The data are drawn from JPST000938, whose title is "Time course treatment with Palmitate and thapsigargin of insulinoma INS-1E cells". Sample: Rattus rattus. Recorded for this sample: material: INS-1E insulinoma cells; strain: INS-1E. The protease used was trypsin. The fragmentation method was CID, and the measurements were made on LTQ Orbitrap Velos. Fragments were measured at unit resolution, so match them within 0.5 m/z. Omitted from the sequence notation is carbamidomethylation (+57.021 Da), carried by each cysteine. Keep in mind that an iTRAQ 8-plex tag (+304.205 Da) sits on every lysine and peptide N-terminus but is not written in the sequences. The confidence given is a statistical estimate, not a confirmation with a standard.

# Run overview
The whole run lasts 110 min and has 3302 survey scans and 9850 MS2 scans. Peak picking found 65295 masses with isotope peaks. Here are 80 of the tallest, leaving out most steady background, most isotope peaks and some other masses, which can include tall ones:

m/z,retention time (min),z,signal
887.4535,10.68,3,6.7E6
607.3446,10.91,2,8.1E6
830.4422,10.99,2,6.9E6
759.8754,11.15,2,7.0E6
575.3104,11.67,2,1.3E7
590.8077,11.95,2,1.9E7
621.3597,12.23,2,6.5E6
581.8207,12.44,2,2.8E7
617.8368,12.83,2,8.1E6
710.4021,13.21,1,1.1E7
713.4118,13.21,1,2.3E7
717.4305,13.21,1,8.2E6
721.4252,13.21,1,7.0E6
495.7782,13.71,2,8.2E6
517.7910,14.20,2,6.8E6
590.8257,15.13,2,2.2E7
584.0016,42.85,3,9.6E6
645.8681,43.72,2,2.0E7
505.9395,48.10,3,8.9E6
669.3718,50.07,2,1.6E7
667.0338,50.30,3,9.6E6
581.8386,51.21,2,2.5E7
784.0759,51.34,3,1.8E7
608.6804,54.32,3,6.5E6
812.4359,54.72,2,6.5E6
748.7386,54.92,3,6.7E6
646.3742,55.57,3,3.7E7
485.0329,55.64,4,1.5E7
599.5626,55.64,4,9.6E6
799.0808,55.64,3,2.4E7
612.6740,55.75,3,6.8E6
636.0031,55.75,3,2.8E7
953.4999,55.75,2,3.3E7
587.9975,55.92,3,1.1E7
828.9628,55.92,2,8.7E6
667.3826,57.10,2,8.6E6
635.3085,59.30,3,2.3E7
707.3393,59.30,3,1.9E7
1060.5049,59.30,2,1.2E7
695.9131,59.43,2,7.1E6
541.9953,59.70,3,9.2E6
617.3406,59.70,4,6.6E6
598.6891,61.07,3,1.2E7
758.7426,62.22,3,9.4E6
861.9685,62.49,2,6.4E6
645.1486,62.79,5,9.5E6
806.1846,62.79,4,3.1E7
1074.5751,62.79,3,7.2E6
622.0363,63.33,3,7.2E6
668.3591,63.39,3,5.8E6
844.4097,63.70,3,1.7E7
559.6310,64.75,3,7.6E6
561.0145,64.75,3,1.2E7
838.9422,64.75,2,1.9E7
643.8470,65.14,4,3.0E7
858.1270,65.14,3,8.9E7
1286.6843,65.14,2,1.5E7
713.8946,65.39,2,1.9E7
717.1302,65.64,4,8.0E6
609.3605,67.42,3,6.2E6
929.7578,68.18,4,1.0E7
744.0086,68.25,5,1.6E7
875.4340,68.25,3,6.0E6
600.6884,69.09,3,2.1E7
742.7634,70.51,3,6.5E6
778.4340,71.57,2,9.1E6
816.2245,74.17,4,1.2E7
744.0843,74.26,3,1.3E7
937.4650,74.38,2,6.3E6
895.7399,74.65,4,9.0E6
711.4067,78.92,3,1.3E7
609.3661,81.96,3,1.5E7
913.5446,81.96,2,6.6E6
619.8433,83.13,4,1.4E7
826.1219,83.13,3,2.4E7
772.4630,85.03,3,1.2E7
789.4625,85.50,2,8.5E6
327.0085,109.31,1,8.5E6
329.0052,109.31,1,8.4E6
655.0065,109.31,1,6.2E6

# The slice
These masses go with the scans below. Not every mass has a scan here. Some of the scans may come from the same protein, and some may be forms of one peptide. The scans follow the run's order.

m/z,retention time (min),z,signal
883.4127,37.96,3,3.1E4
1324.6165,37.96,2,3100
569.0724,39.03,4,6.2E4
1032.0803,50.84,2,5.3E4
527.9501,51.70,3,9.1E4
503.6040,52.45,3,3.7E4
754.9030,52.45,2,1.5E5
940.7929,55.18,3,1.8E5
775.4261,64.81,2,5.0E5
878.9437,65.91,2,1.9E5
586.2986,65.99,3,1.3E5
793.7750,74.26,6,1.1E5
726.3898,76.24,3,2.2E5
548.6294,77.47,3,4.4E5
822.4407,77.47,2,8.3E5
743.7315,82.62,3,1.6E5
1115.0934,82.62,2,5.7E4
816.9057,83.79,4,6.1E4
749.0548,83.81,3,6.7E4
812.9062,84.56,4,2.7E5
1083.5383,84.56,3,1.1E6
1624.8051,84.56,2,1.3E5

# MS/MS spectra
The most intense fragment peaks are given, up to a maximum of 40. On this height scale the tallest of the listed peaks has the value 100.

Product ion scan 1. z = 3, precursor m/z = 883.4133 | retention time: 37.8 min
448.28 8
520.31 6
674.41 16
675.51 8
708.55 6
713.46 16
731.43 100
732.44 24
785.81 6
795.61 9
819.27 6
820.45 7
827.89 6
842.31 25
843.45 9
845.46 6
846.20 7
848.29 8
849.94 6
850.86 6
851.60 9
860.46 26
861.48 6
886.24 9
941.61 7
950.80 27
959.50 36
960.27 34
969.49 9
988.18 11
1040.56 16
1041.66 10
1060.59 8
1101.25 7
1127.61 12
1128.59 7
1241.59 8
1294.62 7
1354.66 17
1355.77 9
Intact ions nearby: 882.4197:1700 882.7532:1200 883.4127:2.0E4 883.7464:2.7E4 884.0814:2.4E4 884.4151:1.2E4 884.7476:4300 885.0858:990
Interpreted peaks:
- 448.28: y4
- 674.41: y6
- 731.43: y7
- 860.46: y8
- 959.50: y9
- 1060.59: y10
- 1294.62: y12
- 520.31: b2
- 708.55: b4
- 969.49: b7
- 1040.56: b8
- 1127.61: b9
- 1241.59: b11
- 1354.66: b12
- 845.46: b15 2+
- 988.18: b18 2+
- 1101.25: b20 2+
- 713.46: y7-H2O
- 886.24: b16-H2O 2+
- 950.80: b17-H2O 2+
- 675.51: y6 iso1
- 732.44: y7 iso1
- 861.48: y8 iso1
- 1041.66: b8 iso1
- 1128.59: b9 iso1
- 1355.77: b12 iso1
Ranked matches:
#1 NTSTSSSASGGLSM[+15.9949]TVEGPEGSER	0.99

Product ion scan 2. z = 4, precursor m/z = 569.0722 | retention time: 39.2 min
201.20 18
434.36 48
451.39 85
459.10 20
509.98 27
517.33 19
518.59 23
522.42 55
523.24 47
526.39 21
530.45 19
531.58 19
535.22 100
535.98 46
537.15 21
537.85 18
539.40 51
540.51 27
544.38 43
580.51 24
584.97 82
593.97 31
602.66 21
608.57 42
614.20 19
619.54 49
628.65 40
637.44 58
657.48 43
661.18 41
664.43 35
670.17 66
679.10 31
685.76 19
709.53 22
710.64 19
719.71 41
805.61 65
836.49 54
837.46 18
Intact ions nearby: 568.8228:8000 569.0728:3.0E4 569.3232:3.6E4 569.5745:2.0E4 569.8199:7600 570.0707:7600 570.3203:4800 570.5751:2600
Interpreted peaks:
- 451.39: y1
- 522.42: y2
- 637.44: y3
- 628.65: y6 2+
- 670.17: y7 2+
- 719.71: y8 2+
- 518.59: y9 3+
- 805.61: y10 2+
- 580.51: y11 3+
- 614.20: y12 3+
- 434.36: b1
- 664.43: b3
- 836.49: b5
- 509.98: b7 2+
- 517.33: b2-H2O
- 544.38: b8-H2O 2+
- 593.97: b9-H2O 2+
- 837.46: b5 iso1
Ranked matches:
#1 ETEGDVT[-18.0106]SVKDAK	0.40
#2 ETEGDVTS[-18.0106]VKDAK	0.25
#3 ETEGD[-18.0106]VTSVKDAK	0.05
#4 ET[-18.0106]EGDVTSVKDAK	0.05

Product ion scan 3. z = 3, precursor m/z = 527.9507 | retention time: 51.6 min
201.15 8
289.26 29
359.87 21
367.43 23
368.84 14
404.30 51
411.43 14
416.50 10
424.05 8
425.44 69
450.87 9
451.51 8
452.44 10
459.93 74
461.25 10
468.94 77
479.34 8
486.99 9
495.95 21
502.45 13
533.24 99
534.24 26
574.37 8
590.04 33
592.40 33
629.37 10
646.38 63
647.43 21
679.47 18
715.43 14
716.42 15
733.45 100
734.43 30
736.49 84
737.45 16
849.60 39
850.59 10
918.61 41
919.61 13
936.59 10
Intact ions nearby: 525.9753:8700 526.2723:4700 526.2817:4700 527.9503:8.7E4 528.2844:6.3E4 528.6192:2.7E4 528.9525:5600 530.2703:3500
Interpreted peaks:
- 289.26: y2
- 404.30: y3
- 533.24: y4
- 646.38: y5
- 733.45: y6
- 367.43: y6 2+
- 424.05: y7 2+
- 452.44: y8 2+
- 495.95: y9 2+
- 479.34: b2
- 592.40: b3
- 679.47: b4
- 736.49: b5
- 849.60: b6
- 425.44: b6 2+
- 936.59: b7
- 468.94: b7 2+
- 590.04: b9 2+
- 629.37: y5-NH3
- 715.43: y6-H2O
- 716.42: y6-NH3
- 486.99: y9-H2O 2+
- 461.25: b2-H2O
- 574.37: b3-H2O
- 416.50: b6-H2O 2+
- 918.61: b7-H2O
- 459.93: b7-H2O 2+
- 534.24: y4 iso1
- 734.43: y6 iso1
- 737.45: b5 iso1
- 850.59: b6 iso1
- 919.61: b7-H2O iso1
Ranked matches:
#1 SSISGISLEDNR	0.99

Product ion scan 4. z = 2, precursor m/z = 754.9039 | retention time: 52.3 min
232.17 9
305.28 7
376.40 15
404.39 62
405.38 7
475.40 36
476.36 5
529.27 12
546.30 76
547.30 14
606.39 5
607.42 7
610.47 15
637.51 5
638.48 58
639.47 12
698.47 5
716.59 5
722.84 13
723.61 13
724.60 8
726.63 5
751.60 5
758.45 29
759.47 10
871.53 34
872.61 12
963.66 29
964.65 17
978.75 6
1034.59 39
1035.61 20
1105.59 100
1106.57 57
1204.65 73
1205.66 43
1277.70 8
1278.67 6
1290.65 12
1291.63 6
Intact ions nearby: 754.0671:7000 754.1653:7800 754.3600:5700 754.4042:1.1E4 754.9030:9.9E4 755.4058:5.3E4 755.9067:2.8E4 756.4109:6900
Interpreted peaks:
- 232.17: y2
- 546.30: y5
- 758.45: y7
- 871.53: y8
- 1034.59: y9
- 1105.59: y10
- 404.39: b1
- 475.40: b2
- 638.48: b3
- 751.60: b4
- 963.66: b6
- 1277.70: b9
- 529.27: y5-NH3
- 376.40: a1
- 610.47: a3
- 723.61: a4
- 405.38: b1 iso1
- 476.36: b2 iso1
- 547.30: y5 iso1
- 639.47: b3 iso1
- 759.47: y7 iso1
- 872.61: y8 iso1
- 964.65: b6 iso1
- 1035.61: y9 iso1
- 1106.57: y10 iso1
- 1278.67: b9 iso1
Ranked matches:
#1 VAYLPDNAEGR	0.99

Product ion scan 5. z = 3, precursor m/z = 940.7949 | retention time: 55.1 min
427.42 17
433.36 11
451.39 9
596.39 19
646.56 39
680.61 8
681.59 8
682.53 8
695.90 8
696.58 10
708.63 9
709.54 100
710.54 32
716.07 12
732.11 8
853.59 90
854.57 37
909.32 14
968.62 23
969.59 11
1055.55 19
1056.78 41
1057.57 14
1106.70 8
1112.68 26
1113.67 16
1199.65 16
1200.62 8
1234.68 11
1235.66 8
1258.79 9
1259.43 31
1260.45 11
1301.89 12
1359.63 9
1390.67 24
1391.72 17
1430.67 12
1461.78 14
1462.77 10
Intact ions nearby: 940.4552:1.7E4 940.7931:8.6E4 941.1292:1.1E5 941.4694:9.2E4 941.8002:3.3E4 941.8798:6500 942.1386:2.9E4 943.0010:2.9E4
Interpreted peaks: none made
Ranked matches: not identified

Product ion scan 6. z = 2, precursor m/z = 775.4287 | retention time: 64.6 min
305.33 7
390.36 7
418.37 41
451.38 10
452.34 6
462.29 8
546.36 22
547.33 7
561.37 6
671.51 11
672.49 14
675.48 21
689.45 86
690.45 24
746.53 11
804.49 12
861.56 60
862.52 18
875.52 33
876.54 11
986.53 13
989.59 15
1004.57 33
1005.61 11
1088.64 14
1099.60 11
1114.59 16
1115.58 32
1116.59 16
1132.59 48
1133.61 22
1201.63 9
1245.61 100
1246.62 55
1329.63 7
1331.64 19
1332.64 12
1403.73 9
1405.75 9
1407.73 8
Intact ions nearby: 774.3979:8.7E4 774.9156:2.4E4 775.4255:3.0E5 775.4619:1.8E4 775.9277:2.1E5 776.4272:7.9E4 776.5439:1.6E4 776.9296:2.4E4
Interpreted peaks:
- 462.29: y4
- 561.37: y5
- 689.45: y6
- 804.49: y7
- 875.52: y8
- 1004.57: y9
- 1132.59: y10
- 418.37: b1
- 546.36: b2
- 675.48: b3
- 746.53: b4
- 861.56: b5
- 989.59: b6
- 1088.64: b7
- 1201.63: b8
- 671.51: y6-H2O
- 672.49: y6-NH3
- 986.53: y9-H2O
- 1114.59: y10-H2O
- 1115.58: y10-NH3
- 390.36: a1
- 547.33: b2 iso1
- 690.45: y6 iso1
- 862.52: b5 iso1
- 876.54: y8 iso1
- 1005.61: y9 iso1
- 1116.59: y10-NH3 iso1
- 1133.61: y10 iso1
Ranked matches:
#1 LQEADQVLSSR	0.99

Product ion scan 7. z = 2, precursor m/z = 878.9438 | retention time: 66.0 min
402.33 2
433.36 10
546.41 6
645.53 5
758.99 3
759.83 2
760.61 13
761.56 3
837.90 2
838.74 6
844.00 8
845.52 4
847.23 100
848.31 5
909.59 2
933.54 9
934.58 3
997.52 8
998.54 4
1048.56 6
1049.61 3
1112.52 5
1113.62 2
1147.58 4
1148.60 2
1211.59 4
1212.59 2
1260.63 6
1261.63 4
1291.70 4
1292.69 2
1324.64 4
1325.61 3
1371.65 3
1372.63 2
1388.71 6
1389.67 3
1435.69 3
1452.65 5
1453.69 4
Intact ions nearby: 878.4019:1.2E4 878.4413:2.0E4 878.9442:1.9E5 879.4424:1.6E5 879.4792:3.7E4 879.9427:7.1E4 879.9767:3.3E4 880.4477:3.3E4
Interpreted peaks:
- 997.52: y8
- 1112.52: y9
- 1211.59: y10
- 1324.64: y11
- 433.36: b1
- 546.41: b2
- 645.53: b3
- 760.61: b4
- 1049.61: b6
- 1291.70: b8
- 761.56: b4 iso1
- 998.54: y8 iso1
- 1113.62: y9 iso1
- 1212.59: y10 iso1
- 1292.69: b8 iso1
- 1325.61: y11 iso1
Ranked matches:
#1 QLVDAW[+31.9898]IEM[+15.9949]GSR	0.85

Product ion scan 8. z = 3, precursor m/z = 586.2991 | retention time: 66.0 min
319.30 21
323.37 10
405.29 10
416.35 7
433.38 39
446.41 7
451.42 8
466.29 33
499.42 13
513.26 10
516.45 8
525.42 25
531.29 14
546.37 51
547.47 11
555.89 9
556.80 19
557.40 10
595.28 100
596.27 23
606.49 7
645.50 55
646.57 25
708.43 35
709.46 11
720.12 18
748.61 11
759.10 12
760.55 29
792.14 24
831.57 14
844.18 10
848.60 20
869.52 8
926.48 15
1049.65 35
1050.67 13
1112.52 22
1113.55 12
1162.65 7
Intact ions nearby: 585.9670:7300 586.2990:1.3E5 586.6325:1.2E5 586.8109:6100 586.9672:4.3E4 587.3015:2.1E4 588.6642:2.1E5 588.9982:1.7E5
The same neutral mass as scan 7, at another charge and at about the same time. Shared peaks include scan 7's b1, b2, b3, b4, b6 and y9.
Interpreted peaks:
- 319.30: y3
- 466.29: y4
- 595.28: y5
- 708.43: y6
- 926.48: y7
- 499.42: y8 2+
- 1112.52: y9
- 556.80: y9 2+
- 606.49: y10 2+
- 433.38: b1
- 546.37: b2
- 645.50: b3
- 323.37: b3 2+
- 760.55: b4
- 831.57: b5
- 416.35: b5 2+
- 1049.65: b6
- 525.42: b6 2+
- 1162.65: b7
- 720.12: b9 2+
- 748.61: b10 2+
- 792.14: b11 2+
- 516.45: b6-H2O 2+
- 405.29: a1
- 547.47: b2 iso1
- 596.27: y5 iso1
- 709.46: y6 iso1
- 1050.67: b6 iso1
- 1113.55: y9 iso1
Ranked matches:
#1 QLVDAW[+31.9898]IEM[+15.9949]GSR	0.90

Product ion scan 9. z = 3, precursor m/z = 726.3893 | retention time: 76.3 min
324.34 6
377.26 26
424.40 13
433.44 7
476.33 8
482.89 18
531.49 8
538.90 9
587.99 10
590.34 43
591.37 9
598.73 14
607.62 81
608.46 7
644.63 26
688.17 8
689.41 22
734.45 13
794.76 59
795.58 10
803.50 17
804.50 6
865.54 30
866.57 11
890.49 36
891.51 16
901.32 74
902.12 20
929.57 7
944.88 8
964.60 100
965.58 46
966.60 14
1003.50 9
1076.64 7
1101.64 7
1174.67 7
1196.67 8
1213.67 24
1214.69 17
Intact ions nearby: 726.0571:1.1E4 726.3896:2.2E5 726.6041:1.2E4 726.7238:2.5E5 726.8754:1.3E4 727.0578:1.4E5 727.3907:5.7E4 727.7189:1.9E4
Interpreted peaks:
- 377.26: y3
- 476.33: y4
- 590.34: y5
- 689.41: y6
- 803.50: y7
- 890.49: y8
- 1003.50: y9
- 1213.67: y11
- 607.62: y11 2+
- 865.54: b5
- 433.44: b5 2+
- 964.60: b6
- 482.89: b6 2+
- 531.49: b7 2+
- 1174.67: b8
- 587.99: b8 2+
- 644.63: b9 2+
- 688.17: b10 2+
- 794.76: b12 2+
- 901.32: b14 2+
- 944.88: b15 2+
- 1196.67: y11-NH3
- 734.45: b4-H2O
- 591.37: y5 iso1
- 804.50: y7 iso1
- 866.57: b5 iso1
- 891.51: y8 iso1
- 965.58: b6 iso1
- 1214.69: y11 iso1
Ranked matches:
#1 CAESLVPLLSNVNVSDR	0.99

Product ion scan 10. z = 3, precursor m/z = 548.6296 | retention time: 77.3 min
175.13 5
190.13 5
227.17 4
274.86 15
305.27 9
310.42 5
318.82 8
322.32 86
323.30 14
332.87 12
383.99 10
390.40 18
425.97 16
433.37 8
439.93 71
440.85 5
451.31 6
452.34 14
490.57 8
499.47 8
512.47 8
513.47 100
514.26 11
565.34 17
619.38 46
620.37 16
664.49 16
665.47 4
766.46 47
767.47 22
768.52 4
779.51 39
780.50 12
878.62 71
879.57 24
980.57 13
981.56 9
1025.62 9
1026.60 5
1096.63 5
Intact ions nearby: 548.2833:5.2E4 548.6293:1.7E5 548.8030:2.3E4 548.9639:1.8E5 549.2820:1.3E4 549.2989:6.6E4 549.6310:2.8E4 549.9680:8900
Interpreted peaks:
- 175.13: y1
- 322.32: y2
- 451.31: y3
- 274.86: y4 2+
- 619.38: y5
- 310.42: y5 2+
- 766.46: y6
- 383.99: y6 2+
- 980.57: y8
- 452.34: b1
- 565.34: b2
- 664.49: b3
- 332.87: b3 2+
- 779.51: b4
- 390.40: b4 2+
- 878.62: b5
- 439.93: b5 2+
- 1025.62: b6
- 513.47: b6 2+
- 1096.63: b7
- 305.27: y2-NH3
- 433.37: y7 2+ or y3-H2O
- 620.37: y5 iso1
- 665.47: b3 iso1
- 767.47: y6 iso1
- 780.50: b4 iso1
- 879.57: b5 iso1
- 981.56: y8 iso1
- 1026.60: b6 iso1
Ranked matches:
#1 M[+15.9949]LVDVFAPEFR	0.99

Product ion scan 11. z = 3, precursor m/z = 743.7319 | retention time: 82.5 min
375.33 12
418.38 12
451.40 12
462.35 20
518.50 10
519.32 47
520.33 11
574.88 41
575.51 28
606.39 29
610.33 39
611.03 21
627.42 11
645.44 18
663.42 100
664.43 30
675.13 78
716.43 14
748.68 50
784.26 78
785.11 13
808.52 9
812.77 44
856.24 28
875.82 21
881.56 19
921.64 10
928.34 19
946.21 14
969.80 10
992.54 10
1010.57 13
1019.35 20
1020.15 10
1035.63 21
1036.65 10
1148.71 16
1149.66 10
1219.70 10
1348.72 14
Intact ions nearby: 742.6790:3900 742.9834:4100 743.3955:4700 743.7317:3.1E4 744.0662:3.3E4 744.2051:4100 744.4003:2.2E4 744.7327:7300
Interpreted peaks:
- 375.33: y3
- 462.35: y4
- 519.32: y5
- 606.39: y6
- 663.42: y7
- 881.56: y9
- 1010.57: y10
- 418.38: b1
- 808.52: b5
- 921.64: b6
- 1035.63: b7
- 518.50: b7 2+
- 1148.71: b8
- 574.88: b8 2+
- 1219.70: b9
- 610.33: b9 2+
- 1348.72: b10
- 675.13: b10 2+
- 748.68: b11 2+
- 784.26: b12 2+
- 812.77: b13 2+
- 856.24: b14 2+
- 928.34: b16 2+
- 645.44: y7-H2O
- 716.43: y8-H2O
- 992.54: y10-H2O
- 969.80: b17-H2O 2+
- 520.33: y5 iso1
- 664.43: y7 iso1
- 1036.65: b7 iso1
- 1149.66: b8 iso1
Ranked matches:
#1 LGFADLNLAEFAGSGSTVR	0.99

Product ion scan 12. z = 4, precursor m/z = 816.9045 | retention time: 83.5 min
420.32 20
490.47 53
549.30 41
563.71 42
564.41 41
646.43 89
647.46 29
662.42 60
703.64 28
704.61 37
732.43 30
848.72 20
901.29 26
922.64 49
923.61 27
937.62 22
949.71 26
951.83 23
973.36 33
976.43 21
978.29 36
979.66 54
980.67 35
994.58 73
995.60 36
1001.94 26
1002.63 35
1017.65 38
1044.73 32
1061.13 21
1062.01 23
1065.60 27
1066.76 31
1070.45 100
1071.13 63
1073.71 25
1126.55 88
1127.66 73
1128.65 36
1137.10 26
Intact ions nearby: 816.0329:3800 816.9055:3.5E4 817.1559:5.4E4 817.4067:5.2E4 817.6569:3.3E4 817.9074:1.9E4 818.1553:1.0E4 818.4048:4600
Interpreted peaks:
- 420.32: y4
- 549.30: y5
- 662.42: y6
- 937.62: y8
- 994.58: y9
- 1065.60: y10
- 848.72: y16 2+
- 1070.45: y20 2+
- 646.43: b4
- 922.64: b6
- 979.66: b7
- 1061.13: y20-H2O 2+
- 490.47: b2 or b7 2+
- 647.46: b4 iso1
- 923.61: b6 iso1
- 980.67: b7 iso1
- 995.60: y9 iso1
Ranked matches:
#1 GQGVYLGM[+15.9949]P[+15.9949]GCLPAYDALAGQFIEASSR	0.35

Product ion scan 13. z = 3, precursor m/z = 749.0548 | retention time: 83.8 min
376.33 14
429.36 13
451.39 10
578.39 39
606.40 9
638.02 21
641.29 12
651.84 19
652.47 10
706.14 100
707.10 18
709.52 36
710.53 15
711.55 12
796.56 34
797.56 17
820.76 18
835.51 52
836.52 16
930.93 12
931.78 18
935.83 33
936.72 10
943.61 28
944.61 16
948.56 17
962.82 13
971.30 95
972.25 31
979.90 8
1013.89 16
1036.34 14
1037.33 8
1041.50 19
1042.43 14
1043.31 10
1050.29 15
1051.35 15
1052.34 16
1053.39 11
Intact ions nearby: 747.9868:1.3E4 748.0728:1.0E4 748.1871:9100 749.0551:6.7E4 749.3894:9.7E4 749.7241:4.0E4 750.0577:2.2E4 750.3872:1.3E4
Interpreted peaks: none made
Ranked matches: unidentified

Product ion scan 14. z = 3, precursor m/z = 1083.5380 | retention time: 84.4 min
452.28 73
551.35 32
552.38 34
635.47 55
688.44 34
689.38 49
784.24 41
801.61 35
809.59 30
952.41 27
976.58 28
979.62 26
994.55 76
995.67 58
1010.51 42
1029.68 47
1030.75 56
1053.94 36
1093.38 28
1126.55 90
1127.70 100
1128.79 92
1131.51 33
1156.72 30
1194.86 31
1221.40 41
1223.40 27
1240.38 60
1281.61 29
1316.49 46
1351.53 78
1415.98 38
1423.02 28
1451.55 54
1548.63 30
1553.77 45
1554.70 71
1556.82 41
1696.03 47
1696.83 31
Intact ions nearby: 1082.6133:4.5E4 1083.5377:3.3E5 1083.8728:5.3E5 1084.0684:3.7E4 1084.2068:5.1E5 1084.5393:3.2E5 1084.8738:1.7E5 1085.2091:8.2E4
Interpreted peaks:
- 994.55: y9
- 1696.03: y16
- 1351.53: y25 2+
- 979.62: b7
- 1126.55: b8
- 1223.40: b9
- 1553.77: b12
- 1156.72: b20 2+
- 809.59: y7 or b5
- 976.58: y9-H2O or y18-NH3 2+
- 995.67: y9 iso1
- 1696.83: y16 iso1
Ranked matches:
#1 GQGVYLGM[+15.9949]PGCLPAYDALAGQFIEASSR	0.90

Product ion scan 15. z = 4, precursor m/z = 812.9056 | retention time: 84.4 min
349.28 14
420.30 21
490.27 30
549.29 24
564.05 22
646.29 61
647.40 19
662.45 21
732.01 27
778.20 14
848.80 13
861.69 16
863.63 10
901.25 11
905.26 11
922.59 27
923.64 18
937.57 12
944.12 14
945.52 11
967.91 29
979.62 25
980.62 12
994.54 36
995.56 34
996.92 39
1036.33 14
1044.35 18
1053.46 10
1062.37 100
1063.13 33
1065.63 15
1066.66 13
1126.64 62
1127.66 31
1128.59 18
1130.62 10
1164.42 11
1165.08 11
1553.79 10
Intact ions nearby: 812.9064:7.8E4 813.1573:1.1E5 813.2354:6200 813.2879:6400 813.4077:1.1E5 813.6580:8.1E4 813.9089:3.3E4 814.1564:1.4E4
Same neutral mass as scan 14, at another charge and at about the same time. Recurring here: that scan's b7, b8, b12 and y9.
Interpreted peaks:
- 349.28: y3
- 420.30: y4
- 549.29: y5
- 662.45: y6
- 937.57: y8
- 994.54: y9
- 1065.63: y10
- 848.80: y16 2+
- 905.26: y17 2+
- 1062.37: y20 2+
- 1164.42: y22 2+
- 490.27: b2
- 646.29: b4
- 922.59: b6
- 979.62: b7
- 1126.64: b8
- 564.05: b8 2+
- 1553.79: b12
- 861.69: b14 2+
- 1036.33: b17 2+
- 647.40: b4 iso1
- 923.64: b6 iso1
- 980.62: b7 iso1
- 1127.66: b8 iso1
Ranked matches:
#1 GQGVYLGM[+15.9949]PGCLPAYDALAGQFIEASSR	0.99

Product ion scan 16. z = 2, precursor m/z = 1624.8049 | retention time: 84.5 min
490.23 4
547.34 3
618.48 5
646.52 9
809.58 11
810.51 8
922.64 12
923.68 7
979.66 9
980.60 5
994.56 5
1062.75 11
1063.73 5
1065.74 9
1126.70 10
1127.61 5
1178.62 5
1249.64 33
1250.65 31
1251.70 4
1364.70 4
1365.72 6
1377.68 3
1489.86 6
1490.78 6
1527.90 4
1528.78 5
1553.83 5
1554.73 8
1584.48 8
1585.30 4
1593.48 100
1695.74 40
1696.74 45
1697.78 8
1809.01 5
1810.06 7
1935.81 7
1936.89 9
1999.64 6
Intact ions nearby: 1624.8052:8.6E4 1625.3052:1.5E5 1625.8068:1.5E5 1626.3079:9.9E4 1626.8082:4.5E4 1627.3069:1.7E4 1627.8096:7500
The same neutral mass as scan 15, in a different charge state and at about the same time. Shared peaks include scan 15's b4, b6, b7, b8, b12, y9 and y10.
Interpreted peaks:
- 994.56: y9
- 1065.74: y10
- 1178.62: y11
- 1249.64: y12
- 1364.70: y13
- 1527.90: y14
- 1695.74: y16
- 1809.01: y17
- 547.34: b3
- 646.52: b4
- 922.64: b6
- 979.66: b7
- 1126.70: b8
- 1553.83: b12
- 618.48: a4
- 809.58: b5 or y7
- 923.68: b6 iso1
- 980.60: b7 iso1
- 1127.61: b8 iso1
- 1250.65: y12 iso1
- 1528.78: y14 iso1
- 1696.74: y16 iso1
Ranked matches:
#1 GQGVYLGM[+15.9949]PGCLPAYDALAGQFIEASSR	0.99

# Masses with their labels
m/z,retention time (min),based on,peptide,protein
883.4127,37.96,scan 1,NTSTSSSASGGLSM[+15.9949]TVEGPEGSER,Eeig1
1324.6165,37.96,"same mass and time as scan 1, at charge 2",NTSTSSSASGGLSM[+15.9949]TVEGPEGSER,Eeig1
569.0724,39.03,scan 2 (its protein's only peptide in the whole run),ETEGDVT[-18.0106]SVKDAK (only a guess),"Cct8, if the peptide is right (rests on one peptide)"
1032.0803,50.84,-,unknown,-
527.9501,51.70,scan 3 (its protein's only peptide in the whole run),SSISGISLEDNR,Pdlim4 (rests on one peptide)
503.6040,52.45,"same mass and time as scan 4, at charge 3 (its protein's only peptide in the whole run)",VAYLPDNAEGR,Dtx3l (rests on one peptide)
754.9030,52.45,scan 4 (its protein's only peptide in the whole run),VAYLPDNAEGR,Dtx3l (rests on one peptide)
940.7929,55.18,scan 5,unknown,-
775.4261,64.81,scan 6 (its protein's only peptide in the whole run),LQEADQVLSSR,Golga5 (rests on one peptide)
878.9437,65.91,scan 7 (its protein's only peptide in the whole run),QLVDAW[+31.9898]IEM[+15.9949]GSR,Vps18 (rests on one peptide)
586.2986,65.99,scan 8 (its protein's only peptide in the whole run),QLVDAW[+31.9898]IEM[+15.9949]GSR,Vps18 (rests on one peptide)
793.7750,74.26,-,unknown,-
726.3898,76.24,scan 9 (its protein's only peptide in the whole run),CAESLVPLLSNVNVSDR,Ankrd28 (rests on one peptide)
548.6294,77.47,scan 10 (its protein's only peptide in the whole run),M[+15.9949]LVDVFAPEFR,Washc4 (rests on one peptide)
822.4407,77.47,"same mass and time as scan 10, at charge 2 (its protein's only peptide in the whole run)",M[+15.9949]LVDVFAPEFR,Washc4 (rests on one peptide)
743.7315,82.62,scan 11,LGFADLNLAEFAGSGSTVR,Eeig1
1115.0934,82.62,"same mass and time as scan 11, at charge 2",LGFADLNLAEFAGSGSTVR,Eeig1
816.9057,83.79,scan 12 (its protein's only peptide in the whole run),GQGVYLGM[+15.9949]P[+15.9949]GCLPAYDALAGQFIEASSR (only a guess),"Erp29, if the peptide is right (rests on one peptide)"
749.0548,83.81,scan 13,unknown,-
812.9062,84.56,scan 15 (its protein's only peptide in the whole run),GQGVYLGM[+15.9949]PGCLPAYDALAGQFIEASSR,Erp29 (rests on one peptide)
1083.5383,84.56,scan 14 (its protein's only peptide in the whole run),GQGVYLGM[+15.9949]PGCLPAYDALAGQFIEASSR,Erp29 (rests on one peptide)
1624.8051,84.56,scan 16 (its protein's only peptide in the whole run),GQGVYLGM[+15.9949]PGCLPAYDALAGQFIEASSR,Erp29 (rests on one peptide)

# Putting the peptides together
- Scans 1 and 11: 2 peptides of Estrogen-induced osteoclastogenesis regulator 1 (Eeig1, M0RAC2, Rattus norvegicus). These scans cover residues 116-134 and 277-300 of its 408 residues.